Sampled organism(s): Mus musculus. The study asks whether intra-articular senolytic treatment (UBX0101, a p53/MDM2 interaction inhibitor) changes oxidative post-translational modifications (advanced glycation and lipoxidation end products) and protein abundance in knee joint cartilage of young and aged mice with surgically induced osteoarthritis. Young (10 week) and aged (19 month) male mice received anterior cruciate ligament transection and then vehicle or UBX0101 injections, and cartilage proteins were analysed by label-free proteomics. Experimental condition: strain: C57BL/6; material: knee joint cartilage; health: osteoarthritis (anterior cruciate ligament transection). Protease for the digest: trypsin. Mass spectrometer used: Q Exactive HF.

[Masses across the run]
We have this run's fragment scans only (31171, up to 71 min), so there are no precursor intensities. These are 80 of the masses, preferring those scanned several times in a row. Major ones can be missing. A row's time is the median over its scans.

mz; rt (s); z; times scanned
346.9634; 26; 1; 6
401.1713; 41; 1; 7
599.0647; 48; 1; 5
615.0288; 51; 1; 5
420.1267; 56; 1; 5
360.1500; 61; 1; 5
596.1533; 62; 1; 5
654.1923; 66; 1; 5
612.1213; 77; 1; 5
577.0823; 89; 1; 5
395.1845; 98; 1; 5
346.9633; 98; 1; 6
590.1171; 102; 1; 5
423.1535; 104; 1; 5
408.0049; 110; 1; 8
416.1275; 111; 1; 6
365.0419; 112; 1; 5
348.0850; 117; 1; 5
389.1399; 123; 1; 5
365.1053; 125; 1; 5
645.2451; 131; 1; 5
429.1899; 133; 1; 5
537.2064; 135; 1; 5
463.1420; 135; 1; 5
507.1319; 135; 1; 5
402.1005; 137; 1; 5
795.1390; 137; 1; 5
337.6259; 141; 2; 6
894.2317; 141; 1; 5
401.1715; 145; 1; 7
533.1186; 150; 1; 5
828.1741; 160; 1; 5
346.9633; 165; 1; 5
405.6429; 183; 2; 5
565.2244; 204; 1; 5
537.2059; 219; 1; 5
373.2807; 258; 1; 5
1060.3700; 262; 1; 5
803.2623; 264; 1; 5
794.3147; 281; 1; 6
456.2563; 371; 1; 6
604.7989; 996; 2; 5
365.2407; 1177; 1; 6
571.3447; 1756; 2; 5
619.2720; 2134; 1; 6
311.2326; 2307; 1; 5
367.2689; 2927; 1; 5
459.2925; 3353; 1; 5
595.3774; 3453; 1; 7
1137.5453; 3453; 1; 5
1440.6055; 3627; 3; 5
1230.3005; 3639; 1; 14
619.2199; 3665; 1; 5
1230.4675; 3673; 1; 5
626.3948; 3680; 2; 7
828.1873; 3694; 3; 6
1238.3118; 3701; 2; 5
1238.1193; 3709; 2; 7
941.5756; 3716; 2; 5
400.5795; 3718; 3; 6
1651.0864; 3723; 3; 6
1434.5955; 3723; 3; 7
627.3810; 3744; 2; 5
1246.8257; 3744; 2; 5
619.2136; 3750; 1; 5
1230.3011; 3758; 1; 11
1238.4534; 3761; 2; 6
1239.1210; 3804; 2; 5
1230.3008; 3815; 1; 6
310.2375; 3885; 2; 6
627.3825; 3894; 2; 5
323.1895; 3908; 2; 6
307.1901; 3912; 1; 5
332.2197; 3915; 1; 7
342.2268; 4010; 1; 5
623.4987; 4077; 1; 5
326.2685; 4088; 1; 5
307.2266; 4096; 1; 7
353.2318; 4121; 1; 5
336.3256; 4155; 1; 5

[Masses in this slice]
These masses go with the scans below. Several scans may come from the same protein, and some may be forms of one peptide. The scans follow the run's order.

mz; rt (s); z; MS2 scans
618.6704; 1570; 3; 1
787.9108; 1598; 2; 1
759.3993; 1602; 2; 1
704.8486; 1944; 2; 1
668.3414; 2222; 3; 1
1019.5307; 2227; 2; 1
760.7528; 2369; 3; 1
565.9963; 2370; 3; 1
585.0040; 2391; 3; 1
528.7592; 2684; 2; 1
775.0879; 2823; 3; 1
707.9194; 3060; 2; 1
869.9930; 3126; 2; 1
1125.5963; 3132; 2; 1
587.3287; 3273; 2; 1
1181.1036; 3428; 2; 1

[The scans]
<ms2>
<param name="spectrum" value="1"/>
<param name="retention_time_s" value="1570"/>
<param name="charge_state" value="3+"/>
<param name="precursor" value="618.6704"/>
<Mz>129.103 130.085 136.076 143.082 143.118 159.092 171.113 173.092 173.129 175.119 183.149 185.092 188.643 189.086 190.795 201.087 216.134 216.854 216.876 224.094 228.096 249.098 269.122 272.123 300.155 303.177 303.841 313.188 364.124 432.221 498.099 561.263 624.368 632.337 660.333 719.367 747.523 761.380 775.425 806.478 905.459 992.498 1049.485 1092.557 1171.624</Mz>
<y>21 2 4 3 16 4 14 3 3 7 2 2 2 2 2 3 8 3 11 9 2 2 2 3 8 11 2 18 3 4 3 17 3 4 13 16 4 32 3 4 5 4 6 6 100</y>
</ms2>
Peptide: VAEAPSKPITVTVEEQR, 0.99
Protein: Basement membrane-specific heparan sulfate proteoglycan core protein (Hspg2, E9PZ16)
Fragment ions: a2 143.118 | b2 171.113 | internal-AE-CO 173.092 | y1 175.119 | internal-PS 185.092 | internal-AE 201.087 | internal-SK 216.134 | internal-AEA 272.123 | b3 300.155 | y2 303.177 | internal-PSK 313.188 | y3 432.221 | y4 561.263 | internal-PSKPIT 624.368 | y5 660.333 | y6 761.380 | y10 1171.624

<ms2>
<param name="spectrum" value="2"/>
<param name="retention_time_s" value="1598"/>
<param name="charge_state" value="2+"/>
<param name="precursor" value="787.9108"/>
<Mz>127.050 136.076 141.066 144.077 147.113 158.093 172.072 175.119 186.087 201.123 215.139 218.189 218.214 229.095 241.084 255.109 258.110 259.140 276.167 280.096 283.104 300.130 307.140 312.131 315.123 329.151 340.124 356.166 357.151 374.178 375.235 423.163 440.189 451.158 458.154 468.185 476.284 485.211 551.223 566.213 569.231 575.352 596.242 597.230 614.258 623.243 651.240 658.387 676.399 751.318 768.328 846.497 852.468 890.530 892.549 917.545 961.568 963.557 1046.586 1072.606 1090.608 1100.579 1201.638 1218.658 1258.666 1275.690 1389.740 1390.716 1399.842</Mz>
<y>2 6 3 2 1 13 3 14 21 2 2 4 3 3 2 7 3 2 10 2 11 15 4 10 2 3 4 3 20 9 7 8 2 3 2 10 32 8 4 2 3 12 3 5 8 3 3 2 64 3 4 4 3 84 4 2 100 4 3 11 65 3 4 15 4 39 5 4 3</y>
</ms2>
Peptide: [Carbamidomethyl]-AGNGQEATITVTVTR, 0.60
Protein: Basement membrane-specific heparan sulfate proteoglycan core protein (Hspg2, E9PZ16), if the peptide is right
Fragment ions: internal-GN-CO 144.077 | a2 158.093 | internal-GN 172.072 | y1 175.119 | b2 186.087 | internal-TV 201.123 | internal-TI 215.139 | internal-QE 258.110 | y2-NH3 259.140 | y2 276.167 | b3-NH3 283.104 | b3 300.130 | b4-NH3 340.124 | b4 357.151 | y3 375.235 | b5-NH3 468.185 | y4 476.284 | b5 485.211 | y5 575.352 | b6-H2O 596.242 | b6-NH3 597.230 | b6 614.258 | y6-H2O 658.387 | y6 676.399 | b8-H2O 768.328 | y8 890.530 | y9 961.568 | y10-H2O 1072.606 | y10 1090.608 | y11-NH3 1201.638 | y11 1218.658 | y12-NH3 1258.666 | y12 1275.690 | y13 1389.740

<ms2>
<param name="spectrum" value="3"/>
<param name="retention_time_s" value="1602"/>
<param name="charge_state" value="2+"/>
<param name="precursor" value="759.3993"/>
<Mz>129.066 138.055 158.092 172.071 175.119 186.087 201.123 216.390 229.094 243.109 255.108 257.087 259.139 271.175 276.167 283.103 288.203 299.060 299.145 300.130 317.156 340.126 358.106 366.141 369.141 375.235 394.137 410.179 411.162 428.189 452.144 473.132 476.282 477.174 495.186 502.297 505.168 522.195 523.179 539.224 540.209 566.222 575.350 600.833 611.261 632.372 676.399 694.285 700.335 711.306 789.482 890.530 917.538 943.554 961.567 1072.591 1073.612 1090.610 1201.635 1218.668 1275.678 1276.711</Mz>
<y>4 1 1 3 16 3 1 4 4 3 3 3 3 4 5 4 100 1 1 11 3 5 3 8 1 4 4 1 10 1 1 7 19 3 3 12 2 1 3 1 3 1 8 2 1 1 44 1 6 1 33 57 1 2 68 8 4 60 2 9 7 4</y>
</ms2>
Peptide: AGNGQEATITVTVTR, 0.99
Protein: Basement membrane-specific heparan sulfate proteoglycan core protein (Hspg2, E9PZ16)
Fragment ions: b2 129.066 | y1-NH3 158.092 | internal-GN 172.071 | y1 175.119 | internal-GQ 186.087 | internal-TV 201.123 | internal-GNG 229.094 | b3 243.109 | y2-NH3 259.139 | y2 276.167 | b4-NH3 283.103 | b4 300.130 | y3 375.235 | b5-H2O 410.179 | b5-NH3 411.162 | b5 428.189 | y4 476.282 | b6-H2O 539.224 | b6-NH3 540.209 | y5 575.350 | y11-H2O^2 600.833 | y6 676.399 | b8-H2O 711.306 | y7 789.482 | y8 890.530 | y9-H2O 943.554 | y9 961.567 | y10-H2O 1072.591 | y10 1090.610 | y11-NH3 1201.635 | y11 1218.668

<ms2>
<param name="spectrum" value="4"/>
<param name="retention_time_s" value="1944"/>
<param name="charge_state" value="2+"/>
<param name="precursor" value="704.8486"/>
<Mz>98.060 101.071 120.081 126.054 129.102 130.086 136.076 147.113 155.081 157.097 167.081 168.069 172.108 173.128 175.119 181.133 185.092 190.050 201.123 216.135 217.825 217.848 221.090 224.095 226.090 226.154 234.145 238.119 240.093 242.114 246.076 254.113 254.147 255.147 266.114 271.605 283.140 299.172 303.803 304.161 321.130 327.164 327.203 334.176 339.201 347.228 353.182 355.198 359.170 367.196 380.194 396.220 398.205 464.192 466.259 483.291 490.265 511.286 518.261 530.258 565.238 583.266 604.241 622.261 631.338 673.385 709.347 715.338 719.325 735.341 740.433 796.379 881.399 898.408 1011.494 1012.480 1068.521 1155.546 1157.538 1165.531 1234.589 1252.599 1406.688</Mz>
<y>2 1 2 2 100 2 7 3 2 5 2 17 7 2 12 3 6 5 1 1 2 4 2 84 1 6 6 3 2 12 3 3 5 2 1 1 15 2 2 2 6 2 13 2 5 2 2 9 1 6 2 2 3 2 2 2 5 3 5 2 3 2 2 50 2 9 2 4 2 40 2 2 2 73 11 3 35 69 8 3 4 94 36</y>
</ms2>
Peptide: [Carbamidomethyl]-VPSGLYLGTC[Carbamidomethyl]ER, 0.90
Protein: Basement membrane-specific heparan sulfate proteoglycan core protein (Hspg2, E9PZ16)
Fragment ions: a1 129.102 | Y immonium 136.076 | b1 157.097 | internal-PS-H2O 167.081 | y1 175.119 | internal-PS 185.092 | a2 226.154 | internal-PSG 242.114 | b2 254.147 | y2 304.161 | internal-GLY 334.176 | internal-PSGL 355.198 | y6-H2O^2 359.170 | b4-H2O 380.194 | b4 398.205 | y3 464.192 | a5 483.291 | b5 511.286 | internal-PSGLY 518.261 | y4 565.238 | y5 622.261 | y6 735.341 | y7 898.408 | y8 1011.494 | y9 1068.521 | y10 1155.546 | b11 1234.589 | y11 1252.599

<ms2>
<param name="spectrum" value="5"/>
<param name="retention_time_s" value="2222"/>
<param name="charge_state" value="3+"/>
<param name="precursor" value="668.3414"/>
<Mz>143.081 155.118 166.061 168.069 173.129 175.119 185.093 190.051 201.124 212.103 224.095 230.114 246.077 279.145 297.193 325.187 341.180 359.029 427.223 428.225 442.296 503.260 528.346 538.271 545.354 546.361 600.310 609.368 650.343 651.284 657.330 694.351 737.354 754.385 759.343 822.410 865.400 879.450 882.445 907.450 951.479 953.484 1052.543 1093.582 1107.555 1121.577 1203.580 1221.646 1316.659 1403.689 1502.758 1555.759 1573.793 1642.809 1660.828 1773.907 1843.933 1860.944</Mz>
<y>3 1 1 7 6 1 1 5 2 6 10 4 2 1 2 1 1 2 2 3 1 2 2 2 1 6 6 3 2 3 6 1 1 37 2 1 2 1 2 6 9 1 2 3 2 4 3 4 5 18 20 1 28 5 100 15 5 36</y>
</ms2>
Peptide: AASISAVSLEVAQPGPSSGPR, carrying a sodium ion in place of a proton (+21.982 Da) at an undetermined site, 0.90
Protein: Basement membrane-specific heparan sulfate proteoglycan core protein (Hspg2, E9PZ16)
Fragment ions: b2 143.081 | internal-SI-CO 173.129 | y1 175.119 | internal-PS 185.093 | internal-SI 201.124 | b3-H2O 212.103 | b3 230.114 | b4-H2O 325.187 | y5 503.260 | y6 600.310 | y7 657.330 | y8-NH3 737.354 | y8 754.385 | y17-NH3^2 822.410 | y9 882.445 | b10 951.479 | y10 953.484 | y11 1052.543 | a12 1093.582 | b12 1121.577 | y12 1203.580 | y13 1316.659 | y15 1502.758 | y16 1573.793 | y17-H2O 1642.809 | y17 1660.828 | y18 1773.907 | y19-NH3 1843.933 | y19 1860.944

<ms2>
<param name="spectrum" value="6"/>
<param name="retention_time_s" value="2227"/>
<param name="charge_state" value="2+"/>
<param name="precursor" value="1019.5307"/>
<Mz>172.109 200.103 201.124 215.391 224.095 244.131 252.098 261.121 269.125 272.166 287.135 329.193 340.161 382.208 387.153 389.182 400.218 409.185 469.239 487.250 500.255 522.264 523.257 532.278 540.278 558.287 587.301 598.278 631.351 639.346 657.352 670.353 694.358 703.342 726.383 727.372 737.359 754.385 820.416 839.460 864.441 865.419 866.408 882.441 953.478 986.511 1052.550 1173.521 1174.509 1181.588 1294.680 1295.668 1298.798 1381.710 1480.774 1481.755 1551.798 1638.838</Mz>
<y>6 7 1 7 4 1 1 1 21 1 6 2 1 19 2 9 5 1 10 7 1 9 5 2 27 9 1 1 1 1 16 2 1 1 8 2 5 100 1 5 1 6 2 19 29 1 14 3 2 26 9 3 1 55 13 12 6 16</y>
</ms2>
Against scan 5, this peptide measures about 35.04 Da heavier. Shared peaks include scan 5's y8, y9, y10 and y11. Moved by the same mass: scan 5's b10 to 986.511.
Peptide: [Carbamidomethyl]-AASISAVSLEVAQPGPSSGPR, 0.65
Protein: Basement membrane-specific heparan sulfate proteoglycan core protein (Hspg2, E9PZ16), if the peptide is right
Fragment ions: a2 172.109 | b2 200.103 | internal-SI 201.124 | b3-H2O 269.125 | b3 287.135 | y3 329.193 | b4-H2O 382.208 | b4 400.218 | b5-H2O 469.239 | b5 487.250 | b6-H2O 540.278 | b6 558.287 | b7-H2O 639.346 | b7 657.352 | b8-H2O 726.383 | y8-NH3 737.359 | y8 754.385 | b9-H2O 839.460 | y9-NH3 865.419 | y9 882.441 | y10 953.478 | b10 986.511 | y11 1052.550 | y12 1181.588 | y13 1294.680 | y15 1480.774 | y16 1551.798 | y17 1638.838

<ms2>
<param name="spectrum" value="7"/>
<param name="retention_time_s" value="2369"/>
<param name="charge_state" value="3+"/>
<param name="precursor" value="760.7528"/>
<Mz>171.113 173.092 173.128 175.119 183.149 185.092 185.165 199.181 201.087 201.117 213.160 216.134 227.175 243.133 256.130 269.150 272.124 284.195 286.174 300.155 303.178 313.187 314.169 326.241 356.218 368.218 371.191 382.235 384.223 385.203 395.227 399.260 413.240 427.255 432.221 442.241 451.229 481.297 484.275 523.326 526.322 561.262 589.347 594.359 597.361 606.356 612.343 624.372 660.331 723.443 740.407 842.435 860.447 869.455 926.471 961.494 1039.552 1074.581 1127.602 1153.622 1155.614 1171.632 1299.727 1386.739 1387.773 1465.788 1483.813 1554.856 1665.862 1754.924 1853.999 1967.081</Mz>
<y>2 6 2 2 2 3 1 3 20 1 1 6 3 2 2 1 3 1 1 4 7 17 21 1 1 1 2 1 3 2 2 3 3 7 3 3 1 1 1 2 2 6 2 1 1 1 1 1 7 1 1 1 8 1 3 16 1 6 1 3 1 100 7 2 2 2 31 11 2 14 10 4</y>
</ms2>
Relative to scan 1, the neutral mass is about 426.25 Da heavier. Shared peaks include scan 1's y1, y2, y3, y4, y5 and y10. Shifted by that mass: scan 1's b2 to 597.361 (b6 here).
Peptide: AELLVAEAPSKPITVTVEEQR, 0.99
Protein: Basement membrane-specific heparan sulfate proteoglycan core protein (Hspg2, E9PZ16)
Fragment ions: internal-VA 171.113 | a2 173.092 | y1 175.119 | internal-PS 185.092 | internal-LV-CO 185.165 | internal-LL-CO 199.181 | b2 201.087 | internal-LV 213.160 | internal-SK 216.134 | internal-LL 227.175 | internal-EL 243.133 | internal-APS 256.130 | internal-AEA 272.124 | internal-LVA 284.195 | a3 286.174 | internal-VAE 300.155 | y2 303.178 | internal-PSK 313.187 | b3 314.169 | internal-ELL 356.218 | internal-VAEA 371.191 | internal-APSK 384.223 | a4 399.260 | internal-LVAE 413.240 | b4 427.255 | y3 432.221 | internal-PSKPI 523.326 | b5 526.322 | y4 561.262 | b6 597.361 | internal-PSKPIT 624.372 | y5 660.331 | y7 860.447 | y16-NH3^2 869.455 | y8 961.494 | y9 1074.581 | y10-H2O 1153.622 | y10 1171.632 | y11 1299.727 | y13-H2O 1465.788 | y13 1483.813 | y14 1554.856 | y16 1754.924 | y17 1853.999 | y18 1967.081

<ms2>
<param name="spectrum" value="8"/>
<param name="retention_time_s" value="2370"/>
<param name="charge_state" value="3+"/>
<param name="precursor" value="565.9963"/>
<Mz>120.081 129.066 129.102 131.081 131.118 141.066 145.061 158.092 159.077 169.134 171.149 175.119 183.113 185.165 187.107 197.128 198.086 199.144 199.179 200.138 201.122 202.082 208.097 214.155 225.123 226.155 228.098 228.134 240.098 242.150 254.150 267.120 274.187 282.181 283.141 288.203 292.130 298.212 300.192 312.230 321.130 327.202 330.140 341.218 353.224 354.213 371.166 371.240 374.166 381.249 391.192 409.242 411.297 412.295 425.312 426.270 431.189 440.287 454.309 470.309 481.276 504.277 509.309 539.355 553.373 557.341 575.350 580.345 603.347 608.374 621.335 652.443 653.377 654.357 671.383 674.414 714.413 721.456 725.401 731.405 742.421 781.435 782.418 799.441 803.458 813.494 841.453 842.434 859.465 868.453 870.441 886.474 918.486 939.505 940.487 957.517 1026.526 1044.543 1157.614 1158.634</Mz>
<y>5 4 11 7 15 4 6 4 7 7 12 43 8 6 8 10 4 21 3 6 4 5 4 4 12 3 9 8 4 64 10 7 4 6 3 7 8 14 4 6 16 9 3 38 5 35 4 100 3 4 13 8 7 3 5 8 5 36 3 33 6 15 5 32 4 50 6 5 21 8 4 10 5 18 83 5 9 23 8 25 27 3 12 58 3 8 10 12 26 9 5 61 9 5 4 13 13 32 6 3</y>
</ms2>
Peptide: IQVVVLSASGANSVPVR, 0.99
Protein: Basement membrane-specific heparan sulfate proteoglycan core protein (Hspg2, E9PZ16)
Fragment ions: internal-GA 129.066 | internal-SA-CO 131.081 | internal-SA-H2O 141.066 | internal-SG 145.061 | y1-NH3 158.092 | internal-SA 159.077 | internal-VP-CO 169.134 | internal-VV-CO 171.149 | y1 175.119 | internal-LS-H2O 183.113 | internal-SV 187.107 | internal-VP 197.128 | internal-VV 199.144 | internal-QV-CO 200.138 | internal-LS 201.122 | internal-NS 202.082 | a2 214.155 | b2-NH3 225.123 | internal-QV 228.134 | b2 242.150 | y2 274.187 | internal-VLS-H2O 282.181 | internal-VVV 298.212 | internal-VLS 300.192 | internal-VVL 312.230 | internal-QVV 327.202 | internal-SGAN 330.140 | b3 341.218 | y3-NH3 354.213 | y3 371.240 | internal-VVVL 411.297 | a4 412.295 | internal-QVVV 426.270 | b4 440.287 | y4 470.309 | b5 539.355 | y5 557.341 | b6 652.443 | y6-H2O 653.377 | y6-NH3 654.357 | y6 671.383 | b7-H2O 721.456 | y7-NH3 725.401 | y7 742.421 | y8-H2O 781.435 | y8-NH3 782.418 | y8 799.441 | y9 886.474 | y10-H2O 939.505 | y10-NH3 940.487 | y10 957.517 | y11-H2O 1026.526 | y11 1044.543

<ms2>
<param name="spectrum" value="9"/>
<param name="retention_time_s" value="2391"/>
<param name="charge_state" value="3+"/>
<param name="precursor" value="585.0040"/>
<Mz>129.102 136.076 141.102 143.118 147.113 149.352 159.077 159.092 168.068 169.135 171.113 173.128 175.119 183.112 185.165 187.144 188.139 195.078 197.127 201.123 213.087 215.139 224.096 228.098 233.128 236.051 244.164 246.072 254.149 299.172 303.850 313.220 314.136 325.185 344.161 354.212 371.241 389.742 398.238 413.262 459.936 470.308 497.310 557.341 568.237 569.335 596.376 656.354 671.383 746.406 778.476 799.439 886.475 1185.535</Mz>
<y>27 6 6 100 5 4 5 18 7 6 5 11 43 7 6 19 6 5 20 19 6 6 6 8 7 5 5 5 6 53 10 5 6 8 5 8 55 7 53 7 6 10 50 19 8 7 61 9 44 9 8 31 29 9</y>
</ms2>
Against scan 8, this peptide measures about 57.02 Da heavier. Recurring here: scan 8's y1, y3, y4, y5, y6, y8 and y9. Moved by the same mass: that scan's b2 to 299.172, b3 to 398.238, b4 to 497.310, b5 to 596.376.
Peptide: [Carbamidomethyl]-IQVVVLSASGANSVPVR, 0.90
Protein: Basement membrane-specific heparan sulfate proteoglycan core protein (Hspg2, E9PZ16)
Fragment ions: a1 143.118 | internal-SA 159.077 | internal-VP-CO 169.135 | b1 171.113 | internal-LS-CO 173.128 | y1 175.119 | internal-LS-H2O 183.112 | internal-VP 197.127 | internal-LS 201.123 | b2 299.172 | y3-NH3 354.212 | y3 371.241 | b3 398.238 | y4 470.308 | b4 497.310 | y5 557.341 | b5 596.376 | y6 671.383 | b7-H2O 778.476 | y8 799.439 | y9 886.475

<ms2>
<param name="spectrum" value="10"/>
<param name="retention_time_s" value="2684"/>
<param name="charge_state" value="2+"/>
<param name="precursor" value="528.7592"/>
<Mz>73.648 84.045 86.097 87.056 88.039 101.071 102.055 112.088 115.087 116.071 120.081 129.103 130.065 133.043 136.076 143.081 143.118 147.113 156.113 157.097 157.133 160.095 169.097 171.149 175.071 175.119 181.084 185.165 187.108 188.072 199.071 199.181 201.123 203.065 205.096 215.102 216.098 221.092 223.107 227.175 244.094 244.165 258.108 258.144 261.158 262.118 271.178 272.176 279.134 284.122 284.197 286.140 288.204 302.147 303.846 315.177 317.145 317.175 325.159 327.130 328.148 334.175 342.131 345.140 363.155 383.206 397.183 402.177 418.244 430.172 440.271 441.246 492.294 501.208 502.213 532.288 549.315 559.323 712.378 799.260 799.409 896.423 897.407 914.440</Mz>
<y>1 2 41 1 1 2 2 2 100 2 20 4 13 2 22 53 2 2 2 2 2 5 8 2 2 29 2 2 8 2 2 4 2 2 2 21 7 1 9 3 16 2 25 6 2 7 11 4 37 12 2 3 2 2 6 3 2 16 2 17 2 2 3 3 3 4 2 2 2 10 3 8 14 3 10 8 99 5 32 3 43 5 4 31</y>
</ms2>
Peptide: [Carbamyl]-VDSYGGFLR, 0.85
Protein: Basement membrane-specific heparan sulfate proteoglycan core protein (Hspg2, E9PZ16)
Fragment ions: L/I immonium 86.097 | D immonium 88.039 | R-NH3 immonium 112.088 | a1 115.087 | F immonium 120.081 | Y immonium 136.076 | b1 143.081 | internal-DS-CO 175.071 | y1 175.119 | internal-DS 203.065 | internal-GF 205.096 | internal-YG 221.092 | b2 258.108 | internal-FL 261.158 | internal-GGF 262.118 | y2-NH3 271.178 | y2 288.204 | a3 317.145 | b3-H2O 327.130 | b3 345.140 | y3-NH3 418.244 | y4 492.294 | y5-NH3 532.288 | y5 549.315 | y6 712.378 | y7 799.409 | y8-H2O 896.423 | y8-NH3 897.407 | y8 914.440

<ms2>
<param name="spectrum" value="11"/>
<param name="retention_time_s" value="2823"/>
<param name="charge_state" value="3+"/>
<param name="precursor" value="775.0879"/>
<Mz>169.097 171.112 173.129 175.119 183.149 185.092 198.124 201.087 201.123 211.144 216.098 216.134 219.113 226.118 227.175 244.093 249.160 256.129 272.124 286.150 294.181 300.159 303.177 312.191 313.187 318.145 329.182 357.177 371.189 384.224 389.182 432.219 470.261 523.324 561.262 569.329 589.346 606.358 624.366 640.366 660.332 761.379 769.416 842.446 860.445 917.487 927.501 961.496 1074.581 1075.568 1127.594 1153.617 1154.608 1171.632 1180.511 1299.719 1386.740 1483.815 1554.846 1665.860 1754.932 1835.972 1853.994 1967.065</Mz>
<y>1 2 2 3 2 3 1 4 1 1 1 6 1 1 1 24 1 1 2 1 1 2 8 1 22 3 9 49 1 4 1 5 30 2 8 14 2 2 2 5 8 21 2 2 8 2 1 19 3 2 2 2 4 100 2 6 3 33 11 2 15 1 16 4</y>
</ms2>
Compared with scan 7, this peptide measures about 43.01 Da heavier. Shared peaks include that scan's y9, y10, y11, y13, y14, y16, y17 and y18. Shifted by that mass: scan 7's b2 to 244.093, b3 to 357.177, b4 to 470.261, b5 to 569.329, b6 to 640.366.
Peptide: [Carbamyl]-AELLVAEAPSKPITVTVEEQR, 0.90
Protein: Basement membrane-specific heparan sulfate proteoglycan core protein (Hspg2, E9PZ16)
Fragment ions: internal-AP 169.097 | internal-VA 171.112 | internal-TV-CO 173.129 | y1 175.119 | internal-PI-CO 183.149 | internal-PS 185.092 | internal-SK-H2O 198.124 | internal-AE 201.087 | internal-TV 201.123 | internal-PI 211.144 | a2 216.098 | internal-SK 216.134 | internal-LL 227.175 | b2 244.093 | internal-APS 256.129 | internal-AEA 272.124 | y2-NH3 286.150 | internal-PIT-H2O 294.181 | y2 303.177 | internal-PIT 312.191 | internal-PSK 313.187 | a3 329.182 | b3 357.177 | internal-VAEA 371.189 | internal-APSK 384.224 | y3 432.219 | b4 470.261 | internal-PSKPI 523.324 | y4 561.262 | b5 569.329 | b6 640.366 | y5 660.332 | y6 761.379 | y15^2 842.446 | y7 860.445 | y17^2 927.501 | y8 961.496 | y9 1074.581 | y10-H2O 1153.617 | y10-NH3 1154.608 | y10 1171.632 | y11 1299.719 | y13 1483.815 | y14 1554.846 | y16 1754.932 | y17-H2O 1835.972 | y17 1853.994 | y18 1967.065

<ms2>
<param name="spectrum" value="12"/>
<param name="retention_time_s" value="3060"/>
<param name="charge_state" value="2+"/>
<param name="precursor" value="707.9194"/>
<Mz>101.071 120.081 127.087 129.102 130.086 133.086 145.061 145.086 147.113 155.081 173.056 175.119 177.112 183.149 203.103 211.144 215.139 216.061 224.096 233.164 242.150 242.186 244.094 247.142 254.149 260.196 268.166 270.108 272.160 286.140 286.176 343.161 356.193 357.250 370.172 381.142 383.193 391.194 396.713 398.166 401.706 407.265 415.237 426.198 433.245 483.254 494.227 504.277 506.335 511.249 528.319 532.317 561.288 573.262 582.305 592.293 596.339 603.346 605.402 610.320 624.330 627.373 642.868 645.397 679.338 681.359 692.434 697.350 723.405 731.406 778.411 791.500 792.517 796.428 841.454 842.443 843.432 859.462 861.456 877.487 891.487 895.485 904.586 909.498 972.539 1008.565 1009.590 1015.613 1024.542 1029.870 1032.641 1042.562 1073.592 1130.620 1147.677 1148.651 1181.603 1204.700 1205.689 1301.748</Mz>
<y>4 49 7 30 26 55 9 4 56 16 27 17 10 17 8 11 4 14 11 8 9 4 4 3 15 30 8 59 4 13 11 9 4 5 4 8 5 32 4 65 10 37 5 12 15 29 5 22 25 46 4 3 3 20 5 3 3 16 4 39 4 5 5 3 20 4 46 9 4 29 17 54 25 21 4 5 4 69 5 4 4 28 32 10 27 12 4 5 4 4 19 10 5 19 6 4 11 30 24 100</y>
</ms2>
Peptide: IPGDQIVSVVFIK, 0.99
Protein: Basement membrane-specific heparan sulfate proteoglycan core protein (Hspg2, E9PZ16)
Fragment ions: Q immonium 101.071 | F immonium 120.081 | y1-H2O 129.102 | y1-NH3 130.086 | y1 147.113 | a2 183.149 | b2 211.144 | y2-H2O 242.186 | y2 260.196 | b3 268.166 | internal-PGD 270.108 | internal-VSV 286.176 | b4 383.193 | internal-PGDQ 398.166 | y3 407.265 | internal-SVVF 433.245 | a5 483.254 | b5-NH3 494.227 | y4 506.335 | b5 511.249 | a6 596.339 | y5 605.402 | internal-PGDQIV 610.320 | b6 624.330 | y12-NH3^2 642.868 | y6 692.434 | b7 723.405 | y7 791.500 | b9-H2O 891.487 | y8 904.586 | b9 909.498 | b10 1008.565 | y9-NH3 1015.613 | y9 1032.641 | y10 1147.677 | y11 1204.700 | y12 1301.748

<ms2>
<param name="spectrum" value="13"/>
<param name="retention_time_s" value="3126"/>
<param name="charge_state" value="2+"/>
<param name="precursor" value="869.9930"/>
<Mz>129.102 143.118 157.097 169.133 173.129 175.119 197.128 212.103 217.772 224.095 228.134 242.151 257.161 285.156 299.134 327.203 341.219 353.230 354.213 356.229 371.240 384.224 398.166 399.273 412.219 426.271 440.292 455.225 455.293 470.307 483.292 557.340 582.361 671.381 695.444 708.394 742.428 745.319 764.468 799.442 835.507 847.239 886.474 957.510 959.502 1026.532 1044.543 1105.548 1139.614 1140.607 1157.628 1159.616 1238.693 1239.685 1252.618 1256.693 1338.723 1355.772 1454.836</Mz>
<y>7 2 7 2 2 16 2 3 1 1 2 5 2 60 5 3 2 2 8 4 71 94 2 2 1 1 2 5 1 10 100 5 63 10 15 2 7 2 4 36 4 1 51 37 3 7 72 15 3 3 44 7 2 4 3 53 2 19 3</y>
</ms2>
Compared with scan 9, the neutral mass is about 14.02 Da lighter. Shared peaks include that scan's y1, y3, y4, y5, y6, y8 and y9. Shifted by that mass: scan 9's b1 to 157.097, b2 to 285.156, b3 to 384.224, b4 to 483.292, b5 to 582.361.
Peptide: [Carbamyl]-IQVVVLSASGANSVPVR, 0.90
Protein: Basement membrane-specific heparan sulfate proteoglycan core protein (Hspg2, E9PZ16)
Fragment ions: a1 129.102 | b1 157.097 | internal-VP-CO 169.133 | y1 175.119 | internal-VP 197.128 | internal-QV 228.134 | a2 257.161 | b2 285.156 | internal-QVV 327.203 | y3-H2O 353.230 | y3-NH3 354.213 | a3 356.229 | y3 371.240 | b3 384.224 | internal-QVVV 426.271 | y4 470.307 | b4 483.292 | y5 557.340 | b5 582.361 | y6 671.381 | b6 695.444 | b7-H2O 764.468 | y8 799.442 | b8-H2O 835.507 | y9 886.474 | y10 957.510 | y11-H2O 1026.532 | y11 1044.543 | y12-H2O 1139.614 | y12-NH3 1140.607 | y12 1157.628 | y13-H2O 1238.693 | y13 1256.693 | y14 1355.772 | y15 1454.836

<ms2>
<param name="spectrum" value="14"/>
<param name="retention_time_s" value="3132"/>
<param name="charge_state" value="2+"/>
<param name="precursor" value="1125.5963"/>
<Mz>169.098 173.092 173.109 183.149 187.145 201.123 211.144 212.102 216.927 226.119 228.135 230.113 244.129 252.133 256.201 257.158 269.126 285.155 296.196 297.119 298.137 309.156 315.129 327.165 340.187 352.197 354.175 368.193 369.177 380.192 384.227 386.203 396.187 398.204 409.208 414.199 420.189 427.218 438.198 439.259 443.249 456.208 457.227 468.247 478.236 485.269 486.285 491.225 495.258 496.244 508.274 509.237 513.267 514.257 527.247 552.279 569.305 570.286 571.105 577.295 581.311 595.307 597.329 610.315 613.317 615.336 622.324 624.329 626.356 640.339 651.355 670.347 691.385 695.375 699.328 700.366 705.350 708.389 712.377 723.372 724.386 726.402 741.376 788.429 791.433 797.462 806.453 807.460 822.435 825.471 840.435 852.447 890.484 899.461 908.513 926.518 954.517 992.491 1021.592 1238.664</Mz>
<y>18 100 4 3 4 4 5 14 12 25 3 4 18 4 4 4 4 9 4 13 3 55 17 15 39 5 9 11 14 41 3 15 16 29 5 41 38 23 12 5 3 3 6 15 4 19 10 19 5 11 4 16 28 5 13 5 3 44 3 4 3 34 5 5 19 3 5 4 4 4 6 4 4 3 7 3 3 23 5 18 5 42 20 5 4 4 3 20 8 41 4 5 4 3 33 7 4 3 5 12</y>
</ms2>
Peptide: VEGGAVPLESSVLVTIEPAGTAPG, 0.90
Protein: Basement membrane-specific heparan sulfate proteoglycan core protein (Hspg2, E9PZ16)
Fragment ions: y2 173.092 | a2 201.123 | internal-AGT-H2O 212.102 | y3-H2O 226.119 | internal-GAV 228.135 | internal-AGT 230.113 | y3 244.129 | internal-GGAV 285.155 | internal-EGGA 315.129 | y4-H2O 327.165 | internal-PLE 340.187 | a5 386.203 | b5-H2O 396.187 | internal-PAGTA 398.204 | b5 414.199 | internal-PLES 427.218 | internal-VPLE 439.259 | internal-VTIE 443.249 | a6 485.269 | b6-H2O 495.258 | b6 513.267 | y7-H2O 552.279 | y7 570.286 | b7 610.315 | internal-PLESSV 613.317 | y8 699.328 | b9 852.447 | b13 1238.664

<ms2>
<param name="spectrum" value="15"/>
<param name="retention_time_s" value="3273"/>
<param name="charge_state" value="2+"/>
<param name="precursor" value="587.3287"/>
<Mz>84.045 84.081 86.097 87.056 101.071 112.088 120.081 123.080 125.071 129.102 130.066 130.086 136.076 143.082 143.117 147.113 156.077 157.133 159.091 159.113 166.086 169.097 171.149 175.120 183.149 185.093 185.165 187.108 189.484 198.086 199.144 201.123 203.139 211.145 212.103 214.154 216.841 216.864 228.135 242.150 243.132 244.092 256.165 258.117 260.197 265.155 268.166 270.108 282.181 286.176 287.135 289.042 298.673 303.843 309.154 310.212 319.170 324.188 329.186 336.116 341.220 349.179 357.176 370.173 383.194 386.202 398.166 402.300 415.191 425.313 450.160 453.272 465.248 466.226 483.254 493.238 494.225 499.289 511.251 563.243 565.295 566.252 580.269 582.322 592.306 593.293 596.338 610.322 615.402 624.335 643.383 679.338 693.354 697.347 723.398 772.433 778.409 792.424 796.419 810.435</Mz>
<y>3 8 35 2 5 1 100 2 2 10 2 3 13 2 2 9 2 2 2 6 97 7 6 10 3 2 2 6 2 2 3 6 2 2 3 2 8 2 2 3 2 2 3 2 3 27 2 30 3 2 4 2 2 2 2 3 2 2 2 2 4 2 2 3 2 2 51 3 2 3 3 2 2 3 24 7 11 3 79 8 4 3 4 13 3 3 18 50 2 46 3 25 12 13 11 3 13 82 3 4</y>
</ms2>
Compared with scan 12, the neutral mass is about 241.18 Da lighter. The peaks in common include scan 12's b2, b3, b4, b5, b6 and b7. Moved by the same mass: scan 12's y3 to 166.086 (y1 here), y4 to 265.155 (y2 here).
Peptide: IPGDQIVSVVF, 0.99
Protein: Basement membrane-specific heparan sulfate proteoglycan core protein (Hspg2, E9PZ16)
Fragment ions: Q-NH3 immonium 84.045 | L/I immonium 86.097 | Q immonium 101.071 | F immonium 120.081 | internal-VS-CO 159.113 | y1 166.086 | internal-VS-H2O 169.097 | internal-VV-CO 171.149 | a2 183.149 | internal-VS 187.108 | internal-VV 199.144 | b2 211.145 | internal-QI-CO 214.154 | internal-QI 242.150 | internal-DQ 244.092 | y2 265.155 | b3 268.166 | internal-PGD 270.108 | internal-VSV 286.176 | internal-QIV 341.220 | internal-DQI 357.176 | b4 383.194 | internal-PGDQ 398.166 | a5 483.254 | b5-H2O 493.238 | b5-NH3 494.225 | b5 511.251 | a6 596.338 | internal-PGDQIV 610.322 | b6 624.335 | b7 723.398 | b8-H2O 792.424 | b8 810.435

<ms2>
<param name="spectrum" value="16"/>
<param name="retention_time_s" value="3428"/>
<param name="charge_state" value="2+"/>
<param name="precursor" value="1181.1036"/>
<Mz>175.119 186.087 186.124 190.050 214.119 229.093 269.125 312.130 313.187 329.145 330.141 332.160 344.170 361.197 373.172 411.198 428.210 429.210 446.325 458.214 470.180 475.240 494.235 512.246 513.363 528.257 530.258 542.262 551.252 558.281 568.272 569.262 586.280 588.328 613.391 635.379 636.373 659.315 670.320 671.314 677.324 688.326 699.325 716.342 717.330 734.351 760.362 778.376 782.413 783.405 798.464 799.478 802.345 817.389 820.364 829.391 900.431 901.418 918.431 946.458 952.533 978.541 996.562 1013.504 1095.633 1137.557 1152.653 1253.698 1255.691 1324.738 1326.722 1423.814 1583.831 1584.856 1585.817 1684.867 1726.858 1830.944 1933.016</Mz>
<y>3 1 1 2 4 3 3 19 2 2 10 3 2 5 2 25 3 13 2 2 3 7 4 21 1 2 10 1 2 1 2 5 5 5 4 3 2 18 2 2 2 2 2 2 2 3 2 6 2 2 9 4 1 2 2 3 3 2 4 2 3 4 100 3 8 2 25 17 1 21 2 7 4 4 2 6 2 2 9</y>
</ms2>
Peptide: [Carbamyl]-GQTVTFTC[Carbamidomethyl]VATGVPTPIINWR, 0.85
Protein: Basement membrane-specific heparan sulfate proteoglycan core protein (Hspg2, E9PZ16)
Fragment ions: y1 175.119 | b2 229.093 | b3-H2O 312.130 | b3 330.141 | y2-NH3 344.170 | y2 361.197 | b4-H2O 411.198 | b4 429.210 | y3-NH3 458.214 | y3 475.240 | b5-H2O 512.246 | b5 530.258 | y4 588.328 | internal-PTPIIN 636.373 | b6-H2O 659.315 | b6 677.324 | b7-H2O 760.362 | b7 778.376 | y14-H2O^2 783.405 | y6 798.464 | y8-H2O 978.541 | y8 996.562 | y9 1095.633 | y10 1152.653 | y11 1253.698 | y12 1324.738 | y13 1423.814 | y14 1583.831 | y15 1684.867 | y17 1933.016

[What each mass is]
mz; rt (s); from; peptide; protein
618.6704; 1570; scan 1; VAEAPSKPITVTVEEQR; Hspg2
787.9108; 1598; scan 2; [Carbamidomethyl]-AGNGQEATITVTVTR (uncertain); Hspg2, if the peptide is right
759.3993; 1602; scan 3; AGNGQEATITVTVTR; Hspg2
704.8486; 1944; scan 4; [Carbamidomethyl]-VPSGLYLGTC[Carbamidomethyl]ER; Hspg2
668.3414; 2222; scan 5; AASISAVSLEVAQPGPSSGPR plus a sodium ion in place of a proton (+21.982 Da), site not determined; Hspg2
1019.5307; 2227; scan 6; [Carbamidomethyl]-AASISAVSLEVAQPGPSSGPR (uncertain); Hspg2, if the peptide is right
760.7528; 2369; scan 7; AELLVAEAPSKPITVTVEEQR; Hspg2
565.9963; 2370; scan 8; IQVVVLSASGANSVPVR; Hspg2
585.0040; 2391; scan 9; [Carbamidomethyl]-IQVVVLSASGANSVPVR; Hspg2
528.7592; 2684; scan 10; [Carbamyl]-VDSYGGFLR; Hspg2
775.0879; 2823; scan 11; [Carbamyl]-AELLVAEAPSKPITVTVEEQR; Hspg2
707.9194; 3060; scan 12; IPGDQIVSVVFIK; Hspg2
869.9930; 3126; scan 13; [Carbamyl]-IQVVVLSASGANSVPVR; Hspg2
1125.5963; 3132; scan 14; VEGGAVPLESSVLVTIEPAGTAPG; Hspg2
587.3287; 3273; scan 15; IPGDQIVSVVF; Hspg2
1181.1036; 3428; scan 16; [Carbamyl]-GQTVTFTC[Carbamidomethyl]VATGVPTPIINWR; Hspg2

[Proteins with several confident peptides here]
- Scans 1, 3, 4, 5, 7, 8, 9, 10, 11, 12, 13, 14, 15 and 16: 11 peptides of Basement membrane-specific heparan sulfate proteoglycan core protein (Hspg2, E9PZ16). These scans cover residues 126-138, 421-441, 607-615, 1147-1158, 1503-1523, 1758-1778, 2037-2053, 2313-2327 and 2409-2432 of its 4383 residues. Scans 2 and 6 may belong here too.